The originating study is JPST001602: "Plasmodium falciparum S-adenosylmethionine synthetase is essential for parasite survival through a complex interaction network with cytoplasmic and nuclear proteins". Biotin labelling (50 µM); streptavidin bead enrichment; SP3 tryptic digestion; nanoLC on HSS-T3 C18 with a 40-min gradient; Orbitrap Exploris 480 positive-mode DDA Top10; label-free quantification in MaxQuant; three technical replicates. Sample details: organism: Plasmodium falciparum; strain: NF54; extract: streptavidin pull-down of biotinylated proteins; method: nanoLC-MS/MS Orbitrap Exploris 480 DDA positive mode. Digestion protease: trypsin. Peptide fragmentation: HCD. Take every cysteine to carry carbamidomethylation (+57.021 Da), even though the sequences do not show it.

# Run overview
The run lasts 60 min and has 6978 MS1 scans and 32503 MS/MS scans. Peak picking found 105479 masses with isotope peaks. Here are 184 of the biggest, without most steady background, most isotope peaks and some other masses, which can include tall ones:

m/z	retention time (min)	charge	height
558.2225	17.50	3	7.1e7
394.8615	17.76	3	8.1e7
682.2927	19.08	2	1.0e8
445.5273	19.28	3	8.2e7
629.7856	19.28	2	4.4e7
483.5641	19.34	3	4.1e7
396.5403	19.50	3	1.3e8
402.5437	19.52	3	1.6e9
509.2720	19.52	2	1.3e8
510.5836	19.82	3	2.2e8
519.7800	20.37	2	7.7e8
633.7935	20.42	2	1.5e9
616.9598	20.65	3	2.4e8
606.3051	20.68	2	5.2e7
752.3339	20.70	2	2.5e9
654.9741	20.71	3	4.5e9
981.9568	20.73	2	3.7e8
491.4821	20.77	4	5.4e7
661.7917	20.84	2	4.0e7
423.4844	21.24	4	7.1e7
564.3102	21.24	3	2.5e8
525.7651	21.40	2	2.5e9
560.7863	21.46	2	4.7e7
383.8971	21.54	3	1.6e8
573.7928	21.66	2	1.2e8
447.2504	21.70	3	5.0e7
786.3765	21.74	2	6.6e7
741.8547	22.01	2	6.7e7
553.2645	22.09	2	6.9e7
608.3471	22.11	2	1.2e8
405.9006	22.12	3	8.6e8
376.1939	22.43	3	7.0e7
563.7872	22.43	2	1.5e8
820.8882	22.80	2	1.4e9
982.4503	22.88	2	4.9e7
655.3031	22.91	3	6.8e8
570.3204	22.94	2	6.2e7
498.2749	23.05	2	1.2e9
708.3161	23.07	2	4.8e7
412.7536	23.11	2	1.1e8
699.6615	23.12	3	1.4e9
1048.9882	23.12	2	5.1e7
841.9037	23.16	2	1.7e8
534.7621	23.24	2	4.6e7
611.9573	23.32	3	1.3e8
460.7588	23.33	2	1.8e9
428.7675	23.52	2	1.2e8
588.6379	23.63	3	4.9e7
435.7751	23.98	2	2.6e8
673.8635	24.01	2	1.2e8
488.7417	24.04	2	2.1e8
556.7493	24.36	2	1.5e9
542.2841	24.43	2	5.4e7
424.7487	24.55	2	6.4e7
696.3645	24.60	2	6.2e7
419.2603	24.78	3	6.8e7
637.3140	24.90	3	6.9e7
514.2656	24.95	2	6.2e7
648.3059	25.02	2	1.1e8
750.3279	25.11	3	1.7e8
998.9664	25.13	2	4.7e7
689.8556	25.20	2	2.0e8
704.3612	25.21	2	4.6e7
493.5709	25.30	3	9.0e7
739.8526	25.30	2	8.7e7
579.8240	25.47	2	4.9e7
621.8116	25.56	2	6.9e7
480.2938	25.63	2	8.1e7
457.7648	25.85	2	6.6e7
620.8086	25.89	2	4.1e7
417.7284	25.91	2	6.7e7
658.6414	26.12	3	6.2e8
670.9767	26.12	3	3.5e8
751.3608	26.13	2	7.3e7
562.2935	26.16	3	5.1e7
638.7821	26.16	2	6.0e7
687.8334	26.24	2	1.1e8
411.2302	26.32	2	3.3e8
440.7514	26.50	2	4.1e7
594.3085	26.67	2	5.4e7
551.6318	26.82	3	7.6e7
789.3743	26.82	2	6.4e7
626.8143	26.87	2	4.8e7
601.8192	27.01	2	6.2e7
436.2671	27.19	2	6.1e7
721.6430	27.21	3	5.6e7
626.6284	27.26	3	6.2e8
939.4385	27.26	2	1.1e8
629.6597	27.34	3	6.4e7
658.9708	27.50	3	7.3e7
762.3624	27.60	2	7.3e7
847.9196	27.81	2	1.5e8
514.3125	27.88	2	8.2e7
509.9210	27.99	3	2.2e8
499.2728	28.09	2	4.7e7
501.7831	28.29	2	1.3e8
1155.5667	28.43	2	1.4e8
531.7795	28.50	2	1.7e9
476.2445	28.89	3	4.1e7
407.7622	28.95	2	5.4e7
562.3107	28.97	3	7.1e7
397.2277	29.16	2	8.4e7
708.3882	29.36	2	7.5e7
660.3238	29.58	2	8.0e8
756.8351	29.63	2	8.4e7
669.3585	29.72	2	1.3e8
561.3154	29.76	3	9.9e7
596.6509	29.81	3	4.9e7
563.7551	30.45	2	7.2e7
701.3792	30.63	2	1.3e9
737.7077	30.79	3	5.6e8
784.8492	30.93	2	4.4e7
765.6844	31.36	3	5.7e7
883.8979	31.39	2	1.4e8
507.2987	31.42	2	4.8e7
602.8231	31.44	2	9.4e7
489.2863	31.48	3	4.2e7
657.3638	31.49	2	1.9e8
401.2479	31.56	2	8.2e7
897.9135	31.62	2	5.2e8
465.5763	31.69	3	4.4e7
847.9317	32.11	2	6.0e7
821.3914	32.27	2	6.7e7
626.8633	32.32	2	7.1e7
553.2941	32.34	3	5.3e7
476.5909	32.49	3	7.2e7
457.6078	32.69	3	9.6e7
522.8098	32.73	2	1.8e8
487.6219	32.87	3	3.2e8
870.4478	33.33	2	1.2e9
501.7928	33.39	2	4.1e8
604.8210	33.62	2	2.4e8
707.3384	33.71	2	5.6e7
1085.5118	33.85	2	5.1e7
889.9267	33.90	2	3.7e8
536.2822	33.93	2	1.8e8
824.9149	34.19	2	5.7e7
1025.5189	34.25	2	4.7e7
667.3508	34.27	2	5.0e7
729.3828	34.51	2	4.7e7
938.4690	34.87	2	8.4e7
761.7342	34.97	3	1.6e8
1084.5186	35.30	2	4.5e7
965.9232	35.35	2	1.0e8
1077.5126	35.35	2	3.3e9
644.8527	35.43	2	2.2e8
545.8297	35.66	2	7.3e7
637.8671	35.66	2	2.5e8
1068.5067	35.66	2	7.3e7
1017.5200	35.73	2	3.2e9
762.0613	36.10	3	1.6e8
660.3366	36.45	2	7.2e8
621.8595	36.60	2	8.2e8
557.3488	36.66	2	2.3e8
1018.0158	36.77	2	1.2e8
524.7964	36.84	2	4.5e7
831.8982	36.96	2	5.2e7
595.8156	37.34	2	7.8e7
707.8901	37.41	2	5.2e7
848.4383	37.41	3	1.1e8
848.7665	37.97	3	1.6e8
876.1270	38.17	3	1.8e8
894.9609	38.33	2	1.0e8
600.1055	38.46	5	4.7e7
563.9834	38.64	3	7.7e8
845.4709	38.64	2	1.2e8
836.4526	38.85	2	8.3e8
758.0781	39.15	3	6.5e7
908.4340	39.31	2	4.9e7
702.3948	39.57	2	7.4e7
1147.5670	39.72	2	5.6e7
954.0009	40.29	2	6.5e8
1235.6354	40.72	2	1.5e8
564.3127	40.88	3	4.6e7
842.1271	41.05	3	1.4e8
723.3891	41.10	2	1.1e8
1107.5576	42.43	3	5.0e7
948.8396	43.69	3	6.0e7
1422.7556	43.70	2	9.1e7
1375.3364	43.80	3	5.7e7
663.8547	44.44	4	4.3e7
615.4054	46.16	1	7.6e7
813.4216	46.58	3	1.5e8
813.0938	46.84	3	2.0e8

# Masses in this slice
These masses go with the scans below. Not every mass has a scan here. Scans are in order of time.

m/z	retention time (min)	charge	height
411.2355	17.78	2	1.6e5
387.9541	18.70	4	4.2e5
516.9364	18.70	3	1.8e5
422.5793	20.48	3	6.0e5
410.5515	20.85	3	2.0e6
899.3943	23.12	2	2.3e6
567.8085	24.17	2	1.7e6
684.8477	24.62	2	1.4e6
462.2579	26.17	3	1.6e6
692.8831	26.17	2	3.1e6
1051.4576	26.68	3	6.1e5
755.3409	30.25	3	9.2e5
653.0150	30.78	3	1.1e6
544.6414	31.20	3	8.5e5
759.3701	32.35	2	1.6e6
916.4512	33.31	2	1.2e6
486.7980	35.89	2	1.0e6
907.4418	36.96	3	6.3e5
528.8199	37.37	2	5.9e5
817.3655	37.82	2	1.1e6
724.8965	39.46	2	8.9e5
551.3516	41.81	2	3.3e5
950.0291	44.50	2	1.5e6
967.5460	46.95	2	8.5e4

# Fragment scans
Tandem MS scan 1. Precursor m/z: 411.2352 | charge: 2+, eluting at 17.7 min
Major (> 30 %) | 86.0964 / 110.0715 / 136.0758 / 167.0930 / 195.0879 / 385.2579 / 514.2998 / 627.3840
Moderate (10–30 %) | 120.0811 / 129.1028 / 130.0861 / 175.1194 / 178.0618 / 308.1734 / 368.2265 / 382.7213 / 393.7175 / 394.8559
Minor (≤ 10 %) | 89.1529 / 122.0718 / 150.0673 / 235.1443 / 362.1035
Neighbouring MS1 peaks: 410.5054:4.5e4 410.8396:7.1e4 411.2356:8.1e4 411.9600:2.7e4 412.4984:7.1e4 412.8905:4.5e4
Fragment matches:
175.1194  y1+ +R
385.2579  y3+ +PL
514.2998  y4+ +E
627.3840  y5+ +L
382.7213  y6++ +H
195.0879  b2+ +GH
308.1734  b3+ +L
368.2265  y3-NH3+
167.0930  a2+
86.0964  L/I immonium
110.0715  H immonium
Peptide call: GHLEPLR
ID confidence: confident, 99%

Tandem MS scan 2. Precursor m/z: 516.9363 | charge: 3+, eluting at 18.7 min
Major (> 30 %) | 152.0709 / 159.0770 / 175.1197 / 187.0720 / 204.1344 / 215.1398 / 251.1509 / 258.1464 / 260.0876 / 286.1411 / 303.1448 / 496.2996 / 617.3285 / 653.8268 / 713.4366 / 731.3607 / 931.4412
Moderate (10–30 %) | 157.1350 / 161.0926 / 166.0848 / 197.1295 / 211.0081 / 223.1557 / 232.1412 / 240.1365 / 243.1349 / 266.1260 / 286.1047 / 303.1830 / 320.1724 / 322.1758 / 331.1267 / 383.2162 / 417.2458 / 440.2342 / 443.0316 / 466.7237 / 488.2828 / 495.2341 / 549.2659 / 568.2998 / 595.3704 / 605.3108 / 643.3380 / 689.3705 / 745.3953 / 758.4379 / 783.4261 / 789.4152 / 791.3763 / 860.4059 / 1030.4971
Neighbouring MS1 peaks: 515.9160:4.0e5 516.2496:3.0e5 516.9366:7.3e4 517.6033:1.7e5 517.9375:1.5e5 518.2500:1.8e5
Fragment matches:
175.1197  y1+ +R
383.2162  y3+ +AH
496.2996  y4+ +I
595.3704  y5+ +V
758.4379  y6+ +Y
605.3108  y10++
243.1349  b2+ +IE
791.3763  b7+
240.1365  y4-NH3++
322.1758  b3-H2O+
215.1398  a2+
Peptide call: IEPHDQAYVIAHR
ID confidence: confident, 99%

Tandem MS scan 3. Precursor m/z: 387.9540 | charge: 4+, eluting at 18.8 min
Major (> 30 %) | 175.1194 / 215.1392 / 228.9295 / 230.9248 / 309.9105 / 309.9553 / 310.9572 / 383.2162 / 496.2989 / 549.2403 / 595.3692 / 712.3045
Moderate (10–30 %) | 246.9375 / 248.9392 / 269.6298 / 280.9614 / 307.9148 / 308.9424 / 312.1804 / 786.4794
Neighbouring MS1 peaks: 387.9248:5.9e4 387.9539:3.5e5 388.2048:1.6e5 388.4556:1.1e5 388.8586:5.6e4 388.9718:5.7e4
The same neutral mass as scan 2, at another charge and at about the same time. Shared peaks include scan 2's y1+, y3+, y4+ and y5+.
Fragment matches:
175.1194  y1+ +R
312.1804  y2+ +H
383.2162  y3+ +A
496.2989  y4+ +I
595.3692  y5+ +V
215.1392  a2+
549.2403  internal PHDQA
712.3045  internal PHDQAY
Peptide call: IEPHDQAYVIAHR
ID confidence: probable, 90%

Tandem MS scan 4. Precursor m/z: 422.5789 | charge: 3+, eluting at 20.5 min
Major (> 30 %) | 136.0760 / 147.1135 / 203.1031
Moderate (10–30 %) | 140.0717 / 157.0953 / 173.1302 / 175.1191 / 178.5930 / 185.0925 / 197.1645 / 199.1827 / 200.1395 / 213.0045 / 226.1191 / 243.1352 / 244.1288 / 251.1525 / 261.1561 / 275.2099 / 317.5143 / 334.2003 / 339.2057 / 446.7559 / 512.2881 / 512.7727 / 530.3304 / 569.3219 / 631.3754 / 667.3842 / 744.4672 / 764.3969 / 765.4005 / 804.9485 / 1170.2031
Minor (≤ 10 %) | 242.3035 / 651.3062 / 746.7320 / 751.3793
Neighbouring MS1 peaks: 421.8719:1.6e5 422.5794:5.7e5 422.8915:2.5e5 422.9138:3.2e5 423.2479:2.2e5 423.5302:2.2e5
Fragment matches:
147.1135  y1+ +K
261.1561  y2+ +N
530.3304  y5+ +GVI
667.3842  y6+ +H
334.2003  y6++
512.7727  y9++ +DEL
569.3219  y10++ +L
446.7559  b8++
244.1288  y2-NH3+
339.2057  b3-H2O+
Peptide call: KLDELHGVINK
ID confidence: confident, 99%

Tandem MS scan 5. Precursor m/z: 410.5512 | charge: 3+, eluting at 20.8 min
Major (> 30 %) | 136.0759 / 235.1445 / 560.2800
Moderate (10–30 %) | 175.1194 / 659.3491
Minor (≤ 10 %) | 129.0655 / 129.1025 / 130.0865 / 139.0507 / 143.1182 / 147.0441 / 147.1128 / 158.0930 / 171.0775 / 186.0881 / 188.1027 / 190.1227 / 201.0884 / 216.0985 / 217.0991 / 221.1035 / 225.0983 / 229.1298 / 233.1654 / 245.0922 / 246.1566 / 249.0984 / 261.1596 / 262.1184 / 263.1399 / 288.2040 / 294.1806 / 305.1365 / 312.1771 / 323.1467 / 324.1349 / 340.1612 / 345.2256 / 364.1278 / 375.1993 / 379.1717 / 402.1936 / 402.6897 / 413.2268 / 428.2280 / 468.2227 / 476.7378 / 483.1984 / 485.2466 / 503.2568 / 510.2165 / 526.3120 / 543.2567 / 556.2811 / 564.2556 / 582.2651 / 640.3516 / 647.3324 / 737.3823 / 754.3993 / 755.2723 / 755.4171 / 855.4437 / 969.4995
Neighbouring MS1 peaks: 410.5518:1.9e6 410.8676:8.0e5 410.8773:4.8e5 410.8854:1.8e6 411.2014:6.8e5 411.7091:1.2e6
Fragment matches:
175.1194  y1+ +R
312.1771  y2+ +H
413.2268  y3+ +T
526.3120  y4+ +L
640.3516  y5+ +N
754.3993  y6+ +N
855.4437  y7+ +T
428.2280  y7++
969.4995  y8+ +N
485.2466  y8++
261.1596  b2+ +IF
375.1993  b3+ +N
158.0930  y1-NH3+
737.3823  y6-NH3+
476.7378  y8-NH3++
233.1654  a2+
Peptide call: IFNTNNLTHR
ID confidence: probable, 90%

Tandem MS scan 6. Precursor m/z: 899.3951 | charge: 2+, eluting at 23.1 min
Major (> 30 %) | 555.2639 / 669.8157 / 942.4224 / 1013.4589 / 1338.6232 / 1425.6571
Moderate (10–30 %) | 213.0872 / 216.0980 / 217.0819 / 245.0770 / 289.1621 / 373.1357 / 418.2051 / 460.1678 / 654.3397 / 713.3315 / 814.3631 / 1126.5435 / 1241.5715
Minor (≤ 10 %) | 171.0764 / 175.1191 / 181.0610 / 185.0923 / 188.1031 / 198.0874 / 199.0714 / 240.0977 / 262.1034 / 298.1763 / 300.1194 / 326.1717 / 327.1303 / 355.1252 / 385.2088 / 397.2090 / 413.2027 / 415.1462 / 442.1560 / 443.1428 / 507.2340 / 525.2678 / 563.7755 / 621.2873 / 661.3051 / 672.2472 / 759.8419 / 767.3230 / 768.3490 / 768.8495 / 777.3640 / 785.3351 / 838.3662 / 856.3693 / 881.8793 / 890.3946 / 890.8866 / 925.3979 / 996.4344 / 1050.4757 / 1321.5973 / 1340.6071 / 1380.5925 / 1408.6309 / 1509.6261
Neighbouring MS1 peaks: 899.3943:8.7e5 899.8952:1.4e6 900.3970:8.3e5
Fragment matches:
175.1191  y1+ +R
289.1621  y2+ +N
418.2051  y3+ +E
555.2639  y4+ +H
814.3631  y6+ +CV
942.4224  y7+ +Q
1013.4589  y8+ +A
507.2340  y8++
1126.5435  y9+ +I
563.7755  y9++
1241.5715  y10+ +D
621.2873  y10++
1338.6232  y11+ +P
669.8157  y11++
1425.6571  y12+ +S
713.3315  y12++
777.3640  y13++ +Q
245.0770  b2+ +DE
373.1357  b3+ +Q
460.1678  b4+ +S
672.2472  b6+ +PD
785.3351  b7+ +I
856.3693  b8+ +A
1380.5925  b12+
1509.6261  b13+ +E
925.3979  y7-NH3+
996.4344  y8-NH3+
1321.5973  y11-NH3+
661.3051  y11-NH3++
1408.6309  y12-NH3+
768.3490  y13-H2O++
768.8495  y13-NH3++
355.1252  b3-H2O+
442.1560  b4-H2O+
443.1428  b4-NH3+
767.3230  b7-H2O+
838.3662  b8-H2O+
217.0819  a2+
890.3946  parent-H2O++
890.8866  parent-NH3++
185.0923  internal SP
188.1031  internal QS-CO
198.0874  internal QS-H2O
213.0872  internal PD
216.0980  internal QS
300.1194  internal SPD
326.1717  internal PDI
397.2090  internal PDIA
413.2027  internal SPDI
525.2678  internal PDIAQ
Peptide call: DEQSPDIAQCVHENR
ID confidence: confident, 99%

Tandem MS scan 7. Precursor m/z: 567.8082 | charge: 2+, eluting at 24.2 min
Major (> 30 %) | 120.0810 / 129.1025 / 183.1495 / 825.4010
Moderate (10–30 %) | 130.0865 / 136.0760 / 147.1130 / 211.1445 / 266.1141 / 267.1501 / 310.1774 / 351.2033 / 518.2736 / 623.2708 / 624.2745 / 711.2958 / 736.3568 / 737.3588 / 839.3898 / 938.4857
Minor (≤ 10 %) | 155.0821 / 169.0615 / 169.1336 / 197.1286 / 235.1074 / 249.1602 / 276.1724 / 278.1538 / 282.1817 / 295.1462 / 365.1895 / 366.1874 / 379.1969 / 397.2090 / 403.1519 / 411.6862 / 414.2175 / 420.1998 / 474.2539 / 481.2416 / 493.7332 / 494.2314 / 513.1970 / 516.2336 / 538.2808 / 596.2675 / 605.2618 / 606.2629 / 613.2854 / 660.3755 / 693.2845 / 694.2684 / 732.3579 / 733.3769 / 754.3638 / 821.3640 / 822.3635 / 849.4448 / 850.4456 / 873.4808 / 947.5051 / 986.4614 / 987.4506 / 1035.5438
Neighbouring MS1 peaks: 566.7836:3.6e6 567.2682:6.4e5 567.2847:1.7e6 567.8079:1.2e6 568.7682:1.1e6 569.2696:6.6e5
Fragment matches:
147.1130  y1+ +K
310.1774  y2+ +Y
754.3638  y6+
825.4010  y7+ +A
938.4857  y8+ +I
1035.5438  y9+ +P
518.2736  y9++
197.1286  b2+ +VP
129.1025  y1-H2O+
130.0865  y1-NH3+
736.3568  y6-H2O+
169.1336  a2+
282.1817  internal PIA
613.2854  internal PIASED
136.0760  Y immonium
Peptide call: VPIASEDIYK
ID confidence: confident, 99%
Another precursor seems to contribute: EGPLIEESMK/2 at m/z 566.78, with y2+ 278.1538, y3+ 365.1895, b4+ 397.2090, y4+ 494.2314, y5+ 623.2708, y7+ 849.4448

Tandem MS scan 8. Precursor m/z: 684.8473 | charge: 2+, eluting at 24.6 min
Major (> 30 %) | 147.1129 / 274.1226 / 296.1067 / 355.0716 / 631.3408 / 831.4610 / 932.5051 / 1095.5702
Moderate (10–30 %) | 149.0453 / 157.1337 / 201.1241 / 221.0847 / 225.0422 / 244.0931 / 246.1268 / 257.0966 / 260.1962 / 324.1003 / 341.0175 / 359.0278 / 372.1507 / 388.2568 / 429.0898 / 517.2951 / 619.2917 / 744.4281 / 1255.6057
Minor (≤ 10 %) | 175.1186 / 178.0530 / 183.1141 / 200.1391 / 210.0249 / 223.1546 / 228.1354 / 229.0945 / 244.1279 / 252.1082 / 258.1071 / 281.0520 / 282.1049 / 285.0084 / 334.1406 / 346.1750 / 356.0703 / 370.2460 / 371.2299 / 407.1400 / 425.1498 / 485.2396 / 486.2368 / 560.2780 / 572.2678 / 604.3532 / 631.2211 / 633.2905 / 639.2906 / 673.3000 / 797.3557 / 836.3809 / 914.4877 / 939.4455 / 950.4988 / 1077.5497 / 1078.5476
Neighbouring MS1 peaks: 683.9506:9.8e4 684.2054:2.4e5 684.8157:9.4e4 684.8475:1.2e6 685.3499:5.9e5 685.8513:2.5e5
Fragment matches:
147.1129  y1+ +K
260.1962  y2+ +I
388.2568  y3+ +Q
517.2951  y4+ +E
631.3408  y5+ +N
744.4281  y6+ +I
831.4610  y7+ +S
932.5051  y8+ +T
1095.5702  y9+ +Y
1255.6057  y10+ +C
274.1226  b2+ +IC
370.2460  y3-H2O+
371.2299  y3-NH3+
914.4877  y8-H2O+
1077.5497  y9-H2O+
1078.5476  y9-NH3+
619.2917  y10-H2O++
246.1268  a2+
183.1141  internal SI-H2O
200.1391  internal IN-CO
201.1241  internal SI
228.1354  internal IN
244.0931  internal NE
258.1071  internal EQ
296.1067  internal CY-CO
324.1003  internal CY
372.1507  internal NEQ
407.1400  internal CYT-H2O
425.1498  internal CYT
485.2396  internal INEQ
Peptide call: ICYTSINEQIK
ID confidence: confident, 99%

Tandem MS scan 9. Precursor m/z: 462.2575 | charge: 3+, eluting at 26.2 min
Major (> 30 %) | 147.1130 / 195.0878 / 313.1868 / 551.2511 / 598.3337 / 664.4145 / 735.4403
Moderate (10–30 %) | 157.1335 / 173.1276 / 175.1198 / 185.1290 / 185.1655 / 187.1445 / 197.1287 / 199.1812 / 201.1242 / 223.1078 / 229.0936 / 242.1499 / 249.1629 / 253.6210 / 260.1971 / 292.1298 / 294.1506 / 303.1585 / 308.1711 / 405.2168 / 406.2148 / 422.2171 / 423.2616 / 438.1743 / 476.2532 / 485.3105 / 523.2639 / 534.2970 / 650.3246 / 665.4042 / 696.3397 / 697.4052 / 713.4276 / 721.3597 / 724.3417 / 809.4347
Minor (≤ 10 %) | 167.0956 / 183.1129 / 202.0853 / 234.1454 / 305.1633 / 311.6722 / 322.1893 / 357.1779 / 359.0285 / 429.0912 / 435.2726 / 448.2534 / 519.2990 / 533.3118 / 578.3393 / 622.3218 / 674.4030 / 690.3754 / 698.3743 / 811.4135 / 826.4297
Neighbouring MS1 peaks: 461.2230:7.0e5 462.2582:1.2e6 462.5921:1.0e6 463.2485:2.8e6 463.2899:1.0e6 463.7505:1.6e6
Fragment matches:
147.1130  y1+ +K
260.1971  y2+ +I
423.2616  y3+ +Y
664.4145  y5+ +IQ
735.4403  y6+ +A
195.0878  b2+ +GH
308.1711  b3+ +I
422.2171  b4+ +N
551.2511  b5+ +E
650.3246  b6+ +V
721.3597  b7+ +A
533.3118  y4-H2O+
534.2970  y4-NH3+
167.0956  a2+
523.2639  a5+
157.1335  internal AI-CO
185.1290  internal AI
242.1499  internal IQ
292.1298  internal QY
313.1868  internal AIQ
357.1779  internal INE
405.2168  internal IQY
476.2532  internal AIQY
Peptide call: GHINEVAIQYIK
ID confidence: confident, 99%

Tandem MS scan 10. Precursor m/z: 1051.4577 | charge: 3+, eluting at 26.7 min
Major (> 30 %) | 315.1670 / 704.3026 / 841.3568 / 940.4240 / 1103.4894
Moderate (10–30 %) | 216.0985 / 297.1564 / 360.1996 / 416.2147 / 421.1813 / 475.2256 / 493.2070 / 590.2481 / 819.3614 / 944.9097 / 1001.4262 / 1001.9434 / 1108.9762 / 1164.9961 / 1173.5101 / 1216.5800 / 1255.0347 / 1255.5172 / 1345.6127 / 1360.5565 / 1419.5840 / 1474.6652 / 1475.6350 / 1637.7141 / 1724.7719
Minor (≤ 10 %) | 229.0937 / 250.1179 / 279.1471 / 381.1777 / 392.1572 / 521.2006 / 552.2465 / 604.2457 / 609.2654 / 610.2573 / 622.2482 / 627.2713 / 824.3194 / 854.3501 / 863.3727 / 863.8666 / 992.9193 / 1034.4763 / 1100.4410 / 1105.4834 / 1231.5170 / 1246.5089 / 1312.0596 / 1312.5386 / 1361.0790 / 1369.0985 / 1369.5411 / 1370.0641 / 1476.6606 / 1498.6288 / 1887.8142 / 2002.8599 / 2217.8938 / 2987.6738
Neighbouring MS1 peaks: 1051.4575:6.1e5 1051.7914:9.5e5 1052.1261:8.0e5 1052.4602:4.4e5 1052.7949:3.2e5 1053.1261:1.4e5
Fragment matches:
360.1996  y3+ +NAR
475.2256  y4+ +D
590.2481  y5+ +D
704.3026  y6+ +N
841.3568  y7+ +H
421.1813  y7++
940.4240  y8+ +V
1103.4894  y9+ +Y
552.2465  y9++
1216.5800  y10+ +I
1345.6127  y11+ +E
1474.6652  y12+ +E
1637.7141  y13+ +Y
819.3614  y13++
1724.7719  y14+ +S
1887.8142  y15+ +Y
1001.4262  y16++ +N
1108.9762  y18++ +NT
1173.5101  y19++ +E
1255.0347  y20++ +Y
1312.0596  y21++ +N
1369.0985  y22++ +N
1419.5840  y23++ +T
315.1670  b3+ +NSL
416.2147  b4+ +T
824.3194  y7-NH3+
992.9193  y16-NH3++
1164.9961  y19-NH3++
1246.5089  y20-NH3++
1360.5565  y22-NH3++
297.1564  b3-H2O+
627.2713  b6-NH3+
1498.6288  b13-NH3+
216.0985  internal TN
229.0937  internal NN
392.1572  internal NNY
493.2070  internal TNNY
521.2006  internal NNYE
Peptide call: NSLTNNYENTNYSYEEIYVHNDDNAR
ID confidence: confident, 99%

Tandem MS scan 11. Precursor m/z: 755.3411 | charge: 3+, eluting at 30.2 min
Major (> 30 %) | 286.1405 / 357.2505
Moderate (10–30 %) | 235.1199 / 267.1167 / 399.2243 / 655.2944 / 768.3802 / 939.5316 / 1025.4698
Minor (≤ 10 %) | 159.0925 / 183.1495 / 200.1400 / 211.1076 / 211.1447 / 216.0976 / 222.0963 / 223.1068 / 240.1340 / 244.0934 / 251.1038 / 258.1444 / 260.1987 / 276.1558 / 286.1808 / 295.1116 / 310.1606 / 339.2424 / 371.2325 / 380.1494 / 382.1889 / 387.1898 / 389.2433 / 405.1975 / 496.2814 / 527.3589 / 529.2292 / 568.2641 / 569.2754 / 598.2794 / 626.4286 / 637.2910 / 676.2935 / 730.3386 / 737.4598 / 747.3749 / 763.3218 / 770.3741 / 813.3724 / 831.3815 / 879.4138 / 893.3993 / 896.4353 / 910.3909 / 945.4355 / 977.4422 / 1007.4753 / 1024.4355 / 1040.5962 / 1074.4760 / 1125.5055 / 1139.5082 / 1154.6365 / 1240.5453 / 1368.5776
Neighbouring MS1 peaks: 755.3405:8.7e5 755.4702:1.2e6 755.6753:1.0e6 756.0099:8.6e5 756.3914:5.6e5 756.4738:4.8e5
Fragment matches:
276.1558  y2+ +EK
405.1975  y3+ +E
568.2641  y4+ +Y
655.2944  y5+ +S
768.3802  y6+ +L
896.4353  y7+ +Q
1025.4698  y8+ +E
1139.5082  y9+ +N
295.1116  b2+ +MY
529.2292  b4+ +PH
676.2935  b5+ +F
763.3218  b6+ +S
910.3909  b7+ +F
1024.4355  b8+ +N
1368.5776  b11+ +TNE
258.1444  y2-H2O+
387.1898  y3-H2O+
637.2910  y5-H2O+
879.4138  y7-NH3+
1007.4753  y8-H2O+
267.1167  a2+
382.1889  internal PHF
Peptide call: MYPHFSFNTNEQLSYEEK
ID confidence: confident, 99%

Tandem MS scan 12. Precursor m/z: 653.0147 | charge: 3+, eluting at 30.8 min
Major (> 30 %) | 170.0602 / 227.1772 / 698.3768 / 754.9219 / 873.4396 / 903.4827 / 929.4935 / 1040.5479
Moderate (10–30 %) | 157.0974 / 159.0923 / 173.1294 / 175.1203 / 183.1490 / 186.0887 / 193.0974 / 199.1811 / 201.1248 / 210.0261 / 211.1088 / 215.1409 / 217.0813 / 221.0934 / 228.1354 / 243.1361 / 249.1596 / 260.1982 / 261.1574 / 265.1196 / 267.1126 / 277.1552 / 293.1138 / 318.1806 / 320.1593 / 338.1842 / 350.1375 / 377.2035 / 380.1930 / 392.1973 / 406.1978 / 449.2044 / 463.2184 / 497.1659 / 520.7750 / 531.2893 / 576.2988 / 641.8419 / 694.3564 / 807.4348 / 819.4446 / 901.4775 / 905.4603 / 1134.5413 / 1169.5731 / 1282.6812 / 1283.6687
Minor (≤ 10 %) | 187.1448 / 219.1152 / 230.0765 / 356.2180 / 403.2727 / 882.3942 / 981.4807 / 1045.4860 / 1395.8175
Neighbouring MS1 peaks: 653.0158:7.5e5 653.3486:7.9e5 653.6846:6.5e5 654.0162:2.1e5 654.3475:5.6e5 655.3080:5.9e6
Fragment matches:
377.2035  y3+ +TEK
903.4827  y8+
1040.5479  y9+ +H
520.7750  y9++
1169.5731  y10+ +E
1282.6812  y11+ +L
641.8419  y11++
698.3768  y12++ +I
754.9219  y13++ +I
819.4446  y14++ +E
929.4935  y16++ +GY
157.0974  b2+ +VG
320.1593  b3+ +Y
449.2044  b4+ +E
576.2988  b10++
350.1375  internal GYE
356.2180  internal EII
380.1930  internal LEH
406.1978  internal YEI
463.2184  internal GYEI
Peptide call: VGYEIILEHPTSLQTEK
ID confidence: confident, 99%

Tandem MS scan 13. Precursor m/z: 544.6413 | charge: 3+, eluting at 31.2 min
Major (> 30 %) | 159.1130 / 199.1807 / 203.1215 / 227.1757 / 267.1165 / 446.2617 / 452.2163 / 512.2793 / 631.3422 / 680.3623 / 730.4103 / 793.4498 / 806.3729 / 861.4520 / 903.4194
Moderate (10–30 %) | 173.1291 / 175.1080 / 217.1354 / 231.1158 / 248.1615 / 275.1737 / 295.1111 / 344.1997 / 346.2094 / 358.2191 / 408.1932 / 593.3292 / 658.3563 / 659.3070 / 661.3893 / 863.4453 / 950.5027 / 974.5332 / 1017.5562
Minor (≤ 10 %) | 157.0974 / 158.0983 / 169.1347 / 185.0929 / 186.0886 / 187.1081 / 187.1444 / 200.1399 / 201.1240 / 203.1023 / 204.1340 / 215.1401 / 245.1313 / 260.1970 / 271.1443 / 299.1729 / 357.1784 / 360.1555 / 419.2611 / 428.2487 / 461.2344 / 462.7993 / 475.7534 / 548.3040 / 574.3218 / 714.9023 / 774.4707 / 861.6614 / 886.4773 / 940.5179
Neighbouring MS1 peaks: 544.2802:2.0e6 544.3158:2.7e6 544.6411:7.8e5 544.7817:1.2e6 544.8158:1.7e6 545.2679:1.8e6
Fragment matches:
204.1340  y2+ +GK
275.1737  y3+ +A
346.2094  y4+ +A
461.2344  y5+ +D
574.3218  y6+ +L
631.3422  y7+ +G
730.4103  y8+ +V
861.4520  y9+ +M
974.5332  y10+ +L
187.1081  y2-NH3+
186.0886  b3-H2O++
344.1997  internal LMV
357.1784  internal GLDA
358.2191  internal ILM
Peptide call: KEMRILMVGLDAAGK
ID confidence: confident, 99%
Another precursor seems to contribute: M(ox)FLSFPTTK/2 at m/z 544.28, with y2+ 248.1615, b2+ 295.1111, b3+ 408.1932, y4+ 446.2617, y5+ 593.3292, y6+ 680.3623, y7+ 793.4498, y8+ 940.5179

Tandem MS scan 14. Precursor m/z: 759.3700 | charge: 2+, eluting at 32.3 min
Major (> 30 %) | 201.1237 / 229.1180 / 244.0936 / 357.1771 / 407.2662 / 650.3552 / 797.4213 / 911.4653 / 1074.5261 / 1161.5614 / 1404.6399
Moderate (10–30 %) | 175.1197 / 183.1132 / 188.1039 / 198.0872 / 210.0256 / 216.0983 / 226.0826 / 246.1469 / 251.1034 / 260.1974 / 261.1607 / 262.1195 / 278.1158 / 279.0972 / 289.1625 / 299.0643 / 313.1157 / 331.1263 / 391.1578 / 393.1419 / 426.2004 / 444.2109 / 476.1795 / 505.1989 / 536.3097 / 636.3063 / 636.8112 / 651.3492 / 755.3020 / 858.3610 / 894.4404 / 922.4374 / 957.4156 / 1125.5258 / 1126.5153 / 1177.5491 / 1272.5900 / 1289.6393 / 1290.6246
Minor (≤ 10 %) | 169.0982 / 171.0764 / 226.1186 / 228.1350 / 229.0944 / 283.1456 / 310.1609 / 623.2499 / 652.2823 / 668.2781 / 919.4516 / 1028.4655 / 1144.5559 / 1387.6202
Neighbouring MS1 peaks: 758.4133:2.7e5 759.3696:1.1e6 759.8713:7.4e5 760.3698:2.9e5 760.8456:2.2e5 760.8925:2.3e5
Fragment matches:
260.1974  y2+ +IK
407.2662  y3+ +F
536.3097  y4+ +E
650.3552  y5+ +N
797.4213  y6+ +F
911.4653  y7+ +N
1074.5261  y8+ +Y
1161.5614  y9+ +S
1404.6399  y11+ +DQ
229.1180  b2+ +ID
357.1771  b3+ +Q
444.2109  b4+ +S
894.4404  y7-NH3+
1272.5900  y10-NH3+
636.3063  y10-H2O++
1387.6202  y11-NH3+
426.2004  b4-H2O+
201.1237  a2+
188.1039  internal QS-CO
198.0872  internal QS-H2O
216.0983  internal QS
244.0936  internal DQ
251.1034  internal SY
261.1607  internal FI
262.1195  internal NF
278.1158  internal YN
313.1157  internal DQS-H2O
331.1263  internal DQS
636.8112  y10-H2O++ isotope
Peptide call: IDQSYNFNEFIK
ID confidence: confident, 99%

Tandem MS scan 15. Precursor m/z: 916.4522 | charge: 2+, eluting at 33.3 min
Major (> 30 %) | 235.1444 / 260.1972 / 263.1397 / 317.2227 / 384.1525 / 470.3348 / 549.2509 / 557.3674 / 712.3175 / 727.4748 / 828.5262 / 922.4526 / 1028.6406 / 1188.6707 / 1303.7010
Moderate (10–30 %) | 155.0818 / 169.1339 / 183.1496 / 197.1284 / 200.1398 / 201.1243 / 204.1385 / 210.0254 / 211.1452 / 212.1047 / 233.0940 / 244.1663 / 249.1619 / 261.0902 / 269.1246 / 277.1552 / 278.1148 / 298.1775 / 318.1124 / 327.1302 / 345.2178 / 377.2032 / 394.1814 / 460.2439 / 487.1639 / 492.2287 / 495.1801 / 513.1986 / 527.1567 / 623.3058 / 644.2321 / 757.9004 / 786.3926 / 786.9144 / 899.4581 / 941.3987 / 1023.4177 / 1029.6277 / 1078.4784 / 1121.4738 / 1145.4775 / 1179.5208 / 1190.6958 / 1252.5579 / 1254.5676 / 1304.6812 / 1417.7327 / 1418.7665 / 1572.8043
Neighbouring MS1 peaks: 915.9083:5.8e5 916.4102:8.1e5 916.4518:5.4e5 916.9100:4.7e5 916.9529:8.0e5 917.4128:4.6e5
Fragment matches:
260.1972  y2+ +LK
470.3348  y4+ +PL
557.3674  y5+ +S
727.4748  y7+ +GI
828.5262  y8+ +T
1028.6406  y10+ +IS
1188.6707  y11+ +C
1303.7010  y12+ +D
1417.7327  y13+ +N
757.9004  y14++ +P
261.0902  b2+ +ME
318.1124  b3+ +G
644.2321  b6+ +PND
233.0940  a2+
269.1246  internal GPN
298.1775  internal ISP
327.1302  internal PND
384.1525  internal GPND
487.1639  internal PNDC
Peptide call: MEGPNDCISTGISPLLK
ID confidence: confident, 99%

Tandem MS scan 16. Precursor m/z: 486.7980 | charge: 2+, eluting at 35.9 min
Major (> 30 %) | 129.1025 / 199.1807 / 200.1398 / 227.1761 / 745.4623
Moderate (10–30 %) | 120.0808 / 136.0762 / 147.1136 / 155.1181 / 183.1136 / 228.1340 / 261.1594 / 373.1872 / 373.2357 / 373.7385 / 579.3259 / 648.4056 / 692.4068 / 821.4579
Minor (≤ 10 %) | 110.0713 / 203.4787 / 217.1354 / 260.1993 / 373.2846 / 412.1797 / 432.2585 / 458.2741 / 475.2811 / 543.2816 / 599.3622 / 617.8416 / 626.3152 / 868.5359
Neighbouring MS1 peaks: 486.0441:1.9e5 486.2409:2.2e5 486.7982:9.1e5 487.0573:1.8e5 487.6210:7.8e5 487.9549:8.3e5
Fragment matches:
147.1136  y1+ +K
260.1993  y2+ +L
373.2846  y3+ +L
648.4056  y5+ +FQ
745.4623  y6+ +P
373.2357  y6++
228.1340  b2+ +NL
129.1025  y1-H2O+
200.1398  a2+
199.1807  internal LL-CO
227.1761  internal LL
373.1872  internal PFQ
599.3622  internal PFQLL
120.0808  F immonium
Peptide call: NLPFQLLK
ID confidence: confident, 99%

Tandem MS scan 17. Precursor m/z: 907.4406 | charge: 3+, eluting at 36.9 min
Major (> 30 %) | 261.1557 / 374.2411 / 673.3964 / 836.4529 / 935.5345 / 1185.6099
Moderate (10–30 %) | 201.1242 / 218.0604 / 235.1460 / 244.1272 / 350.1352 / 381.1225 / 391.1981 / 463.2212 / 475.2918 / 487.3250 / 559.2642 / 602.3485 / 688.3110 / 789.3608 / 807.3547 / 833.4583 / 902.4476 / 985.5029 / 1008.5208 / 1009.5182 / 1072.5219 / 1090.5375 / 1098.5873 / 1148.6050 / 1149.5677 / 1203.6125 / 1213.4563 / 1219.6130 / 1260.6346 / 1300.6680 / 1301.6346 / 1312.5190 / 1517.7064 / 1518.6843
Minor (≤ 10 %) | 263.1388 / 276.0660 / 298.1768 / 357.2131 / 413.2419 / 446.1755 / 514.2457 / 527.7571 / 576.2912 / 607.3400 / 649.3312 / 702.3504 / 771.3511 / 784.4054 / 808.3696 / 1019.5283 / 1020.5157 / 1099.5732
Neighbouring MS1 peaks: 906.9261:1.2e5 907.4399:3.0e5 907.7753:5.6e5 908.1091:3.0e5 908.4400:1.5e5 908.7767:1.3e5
Fragment matches:
261.1557  y2+ +NK
374.2411  y3+ +I
487.3250  y4+ +I
602.3485  y5+ +D
673.3964  y6+ +A
836.4529  y7+ +Y
935.5345  y8+ +V
1098.5873  y9+ +Y
1185.6099  y10+ +S
1300.6680  y11+ +D
1517.7064  y13+ +GC
244.1272  b2+ +DK
559.2642  b5+ +SEV
688.3110  b6+ +E
789.3608  b7+ +T
902.4476  b8+ +L
1090.5375  b10+ +TS
1203.6125  b11+ +L
1260.6346  b12+ +G
357.2131  y3-NH3+
771.3511  b7-H2O+
985.5029  b9-H2O+
1072.5219  b10-H2O+
1518.6843  b14-NH3+
201.1242  internal SL
218.0604  internal GC
235.1460  internal YV-CO
263.1388  internal YV
276.0660  internal CD
350.1352  internal YAD
413.2419  internal ADII
463.2212  internal YADI
Peptide call: DKSEVETLTSLGCDSYVYADIINK
ID confidence: confident, 99%

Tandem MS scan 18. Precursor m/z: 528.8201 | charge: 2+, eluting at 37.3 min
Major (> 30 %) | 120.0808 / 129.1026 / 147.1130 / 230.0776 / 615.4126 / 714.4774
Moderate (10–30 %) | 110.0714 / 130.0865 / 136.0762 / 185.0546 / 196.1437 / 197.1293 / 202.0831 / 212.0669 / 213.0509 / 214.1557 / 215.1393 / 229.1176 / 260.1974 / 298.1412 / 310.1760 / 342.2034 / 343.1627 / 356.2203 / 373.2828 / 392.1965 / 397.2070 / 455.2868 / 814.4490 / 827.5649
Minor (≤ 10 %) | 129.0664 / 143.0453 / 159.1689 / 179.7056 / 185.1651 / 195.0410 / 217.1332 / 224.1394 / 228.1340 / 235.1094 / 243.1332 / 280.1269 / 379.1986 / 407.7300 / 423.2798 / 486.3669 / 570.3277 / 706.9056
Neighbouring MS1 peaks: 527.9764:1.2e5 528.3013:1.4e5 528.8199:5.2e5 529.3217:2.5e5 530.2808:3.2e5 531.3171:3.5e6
Fragment matches:
147.1130  y1+ +K
260.1974  y2+ +I
373.2828  y3+ +I
486.3669  y4+ +I
615.4126  y5+ +E
714.4774  y6+ +V
827.5649  y7+ +L
230.0776  b2+ +DN
343.1627  b3+ +L
129.1026  y1-H2O+
130.0865  y1-NH3+
212.0669  b2-H2O+
213.0509  b2-NH3+
202.0831  a2+
215.1393  internal EI-CO
228.1340  internal NL
229.1176  internal VE
243.1332  internal EI
342.2034  internal LVE
356.2203  internal EII
455.2868  internal LVEI
Peptide call: DNLVEIIIK
ID confidence: confident, 99%

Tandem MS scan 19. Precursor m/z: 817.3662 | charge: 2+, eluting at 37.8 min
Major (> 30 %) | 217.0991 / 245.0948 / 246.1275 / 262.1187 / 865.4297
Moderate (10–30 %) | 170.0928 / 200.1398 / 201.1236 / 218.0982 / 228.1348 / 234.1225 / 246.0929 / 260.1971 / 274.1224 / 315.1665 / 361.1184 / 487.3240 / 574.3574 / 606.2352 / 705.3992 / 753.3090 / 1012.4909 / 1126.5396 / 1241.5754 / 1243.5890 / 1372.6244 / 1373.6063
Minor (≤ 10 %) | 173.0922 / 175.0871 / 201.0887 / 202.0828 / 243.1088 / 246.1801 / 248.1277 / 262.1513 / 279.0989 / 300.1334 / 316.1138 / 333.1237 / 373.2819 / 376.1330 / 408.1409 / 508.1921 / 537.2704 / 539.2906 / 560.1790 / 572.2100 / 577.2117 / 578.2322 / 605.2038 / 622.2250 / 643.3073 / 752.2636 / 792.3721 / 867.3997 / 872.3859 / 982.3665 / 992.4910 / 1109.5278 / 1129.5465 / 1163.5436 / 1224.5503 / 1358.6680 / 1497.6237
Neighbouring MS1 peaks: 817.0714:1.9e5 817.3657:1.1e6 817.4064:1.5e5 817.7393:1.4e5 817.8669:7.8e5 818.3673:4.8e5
Fragment matches:
260.1971  y2+ +IK
373.2819  y3+ +L
487.3240  y4+ +N
574.3574  y5+ +S
705.3992  y6+ +M
865.4297  y7+ +C
1012.4909  y8+ +F
1126.5396  y9+ +N
1241.5754  y10+ +D
1372.6244  y11+ +M
262.1187  b2+ +FN
508.1921  b4+ +MD
622.2250  b5+ +N
1109.5278  y9-NH3+
1224.5503  y10-NH3+
245.0948  b2-NH3+
376.1330  b3-NH3+
605.2038  b5-NH3+
752.2636  b6-NH3+
234.1225  a2+
200.1398  internal NL-CO
202.0828  internal SN
218.0982  internal NM-CO
228.1348  internal NL
246.0929  internal NM
315.1665  internal SNL
333.1237  internal MSN
361.1184  internal NMD
Peptide call: FNMDNFCMSNLIK
ID confidence: confident, 99%

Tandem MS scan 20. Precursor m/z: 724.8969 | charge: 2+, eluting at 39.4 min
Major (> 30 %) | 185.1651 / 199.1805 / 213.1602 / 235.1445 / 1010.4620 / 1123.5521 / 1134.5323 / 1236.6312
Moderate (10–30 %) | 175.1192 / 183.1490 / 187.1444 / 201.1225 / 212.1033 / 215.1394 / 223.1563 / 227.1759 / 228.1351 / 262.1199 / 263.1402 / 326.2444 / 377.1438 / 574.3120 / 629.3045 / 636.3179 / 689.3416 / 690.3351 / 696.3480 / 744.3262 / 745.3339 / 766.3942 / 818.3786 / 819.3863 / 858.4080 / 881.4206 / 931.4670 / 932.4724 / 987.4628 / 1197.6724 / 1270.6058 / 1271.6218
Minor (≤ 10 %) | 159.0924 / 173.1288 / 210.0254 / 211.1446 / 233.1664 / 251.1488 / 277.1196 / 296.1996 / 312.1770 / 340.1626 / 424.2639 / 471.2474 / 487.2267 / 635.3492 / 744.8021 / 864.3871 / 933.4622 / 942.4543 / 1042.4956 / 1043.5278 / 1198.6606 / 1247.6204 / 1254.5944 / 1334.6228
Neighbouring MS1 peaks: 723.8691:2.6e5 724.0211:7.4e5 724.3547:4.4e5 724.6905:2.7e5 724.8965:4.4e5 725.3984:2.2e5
Fragment matches:
635.3492  y5+
766.3942  y6+ +M
881.4206  y7+ +D
1010.4620  y8+ +E
1123.5521  y9+ +I
1236.6312  y10+ +I
213.1602  b2+ +VI
326.2444  b3+ +I
864.3871  y7-NH3+
185.1651  a2+
471.2474  internal IIED
Peptide call: VIIIEDMNNFLK
ID confidence: confident, 99%
Another precursor seems to contribute: YVINFDFPNQIEDYVHR/3 at m/z 723.69, with y1+ 175.1192, b2+ 263.1402, y2+ 312.1770, y4+ 574.3120, y5+ 689.3416, y6+ 818.3786, y7+ 931.4670

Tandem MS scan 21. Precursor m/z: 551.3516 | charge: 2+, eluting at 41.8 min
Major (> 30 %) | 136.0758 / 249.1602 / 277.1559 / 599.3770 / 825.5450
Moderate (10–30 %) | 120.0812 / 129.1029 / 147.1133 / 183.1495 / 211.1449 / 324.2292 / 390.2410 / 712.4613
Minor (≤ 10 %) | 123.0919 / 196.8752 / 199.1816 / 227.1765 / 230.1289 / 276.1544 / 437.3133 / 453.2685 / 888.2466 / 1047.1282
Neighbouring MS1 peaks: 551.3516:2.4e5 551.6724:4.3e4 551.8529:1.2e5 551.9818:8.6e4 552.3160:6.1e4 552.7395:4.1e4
Fragment matches:
147.1133  y1+ +K
276.1544  y2+ +E
599.3770  y5+ +PIL
712.4613  y6+ +L
825.5450  y7+ +L
277.1559  b2+ +YL
390.2410  b3+ +L
129.1029  y1-H2O+
249.1602  a2+
183.1495  internal LP-CO
199.1816  internal LL-CO
211.1449  internal LP
227.1765  internal LL
324.2292  internal LLP
437.3133  internal LLLP
453.2685  internal PILE
136.0758  Y immonium
Peptide call: YLLLPILEK
ID confidence: confident, 99%

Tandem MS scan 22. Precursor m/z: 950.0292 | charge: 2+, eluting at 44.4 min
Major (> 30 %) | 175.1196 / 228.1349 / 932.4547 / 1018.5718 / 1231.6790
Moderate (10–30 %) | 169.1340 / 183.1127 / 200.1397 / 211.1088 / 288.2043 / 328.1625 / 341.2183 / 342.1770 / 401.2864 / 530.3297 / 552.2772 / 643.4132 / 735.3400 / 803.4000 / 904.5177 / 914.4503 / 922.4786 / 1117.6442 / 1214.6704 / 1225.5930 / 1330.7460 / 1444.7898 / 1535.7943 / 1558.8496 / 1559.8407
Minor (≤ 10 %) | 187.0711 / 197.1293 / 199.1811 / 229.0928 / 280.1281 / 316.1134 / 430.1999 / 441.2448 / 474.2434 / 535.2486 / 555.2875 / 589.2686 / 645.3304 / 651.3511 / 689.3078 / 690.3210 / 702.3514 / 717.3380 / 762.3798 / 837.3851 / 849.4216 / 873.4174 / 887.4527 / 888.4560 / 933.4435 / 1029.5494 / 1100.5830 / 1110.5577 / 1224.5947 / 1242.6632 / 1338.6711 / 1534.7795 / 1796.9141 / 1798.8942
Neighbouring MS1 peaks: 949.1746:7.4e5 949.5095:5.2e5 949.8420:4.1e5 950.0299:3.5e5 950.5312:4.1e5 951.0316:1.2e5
Fragment matches:
175.1196  y1+ +R
288.2043  y2+ +I
401.2864  y3+ +L
530.3297  y4+ +E
643.4132  y5+ +I
904.5177  y7+ +NF
1018.5718  y8+ +N
1117.6442  y9+ +V
1231.6790  y10+ +N
1330.7460  y11+ +V
1444.7898  y12+ +N
1558.8496  y13+ +N
228.1349  b2+ +IN
341.2183  b3+ +L
211.1088  b2-NH3+
552.2772  b5-NH3+
651.3511  b6-NH3+
200.1397  a2+
229.0928  internal NN
328.1625  internal NNV
342.1770  internal NLN
441.2448  internal LNNV
1559.8407  y13+ isotope
Peptide call: INLNNVNVNNFIELIR
ID confidence: confident, 99%

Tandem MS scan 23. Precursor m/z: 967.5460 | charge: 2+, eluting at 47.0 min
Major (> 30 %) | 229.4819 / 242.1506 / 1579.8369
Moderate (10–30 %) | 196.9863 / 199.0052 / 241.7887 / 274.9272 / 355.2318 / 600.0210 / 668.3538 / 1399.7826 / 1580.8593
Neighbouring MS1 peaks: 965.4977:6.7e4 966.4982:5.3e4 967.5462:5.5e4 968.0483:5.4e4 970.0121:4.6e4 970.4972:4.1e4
Fragment matches:
1579.8369  y13+
242.1506  b2+ +IQ
355.2318  b3+ +I
1399.7826  y12-NH3+
Peptide call: IQIYQSLTMLIQNIQK
ID confidence: possible, 60%
Also possible: another sequence or form, possible, 40%

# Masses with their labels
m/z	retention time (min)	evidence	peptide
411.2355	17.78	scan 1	GHLEPLR
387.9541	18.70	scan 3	IEPHDQAYVIAHR
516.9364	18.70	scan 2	IEPHDQAYVIAHR
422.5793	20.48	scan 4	KLDELHGVINK
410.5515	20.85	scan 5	IFNTNNLTHR
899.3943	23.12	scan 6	DEQSPDIAQCVHENR
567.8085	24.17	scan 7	VPIASEDIYK
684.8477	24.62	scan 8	ICYTSINEQIK
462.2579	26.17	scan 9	GHINEVAIQYIK
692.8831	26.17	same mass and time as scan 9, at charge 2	GHINEVAIQYIK
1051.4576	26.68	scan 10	NSLTNNYENTNYSYEEIYVHNDDNAR
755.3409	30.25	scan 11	MYPHFSFNTNEQLSYEEK
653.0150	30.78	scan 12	VGYEIILEHPTSLQTEK
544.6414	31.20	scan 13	KEMRILMVGLDAAGK
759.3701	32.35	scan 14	IDQSYNFNEFIK
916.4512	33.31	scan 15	MEGPNDCISTGISPLLK
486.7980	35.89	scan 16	NLPFQLLK
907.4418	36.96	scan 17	DKSEVETLTSLGCDSYVYADIINK
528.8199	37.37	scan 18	DNLVEIIIK
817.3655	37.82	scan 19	FNMDNFCMSNLIK
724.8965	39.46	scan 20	VIIIEDMNNFLK
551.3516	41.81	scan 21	YLLLPILEK
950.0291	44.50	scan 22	INLNNVNVNNFIELIR
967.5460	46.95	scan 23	IQIYQSLTMLIQNIQK (uncertain)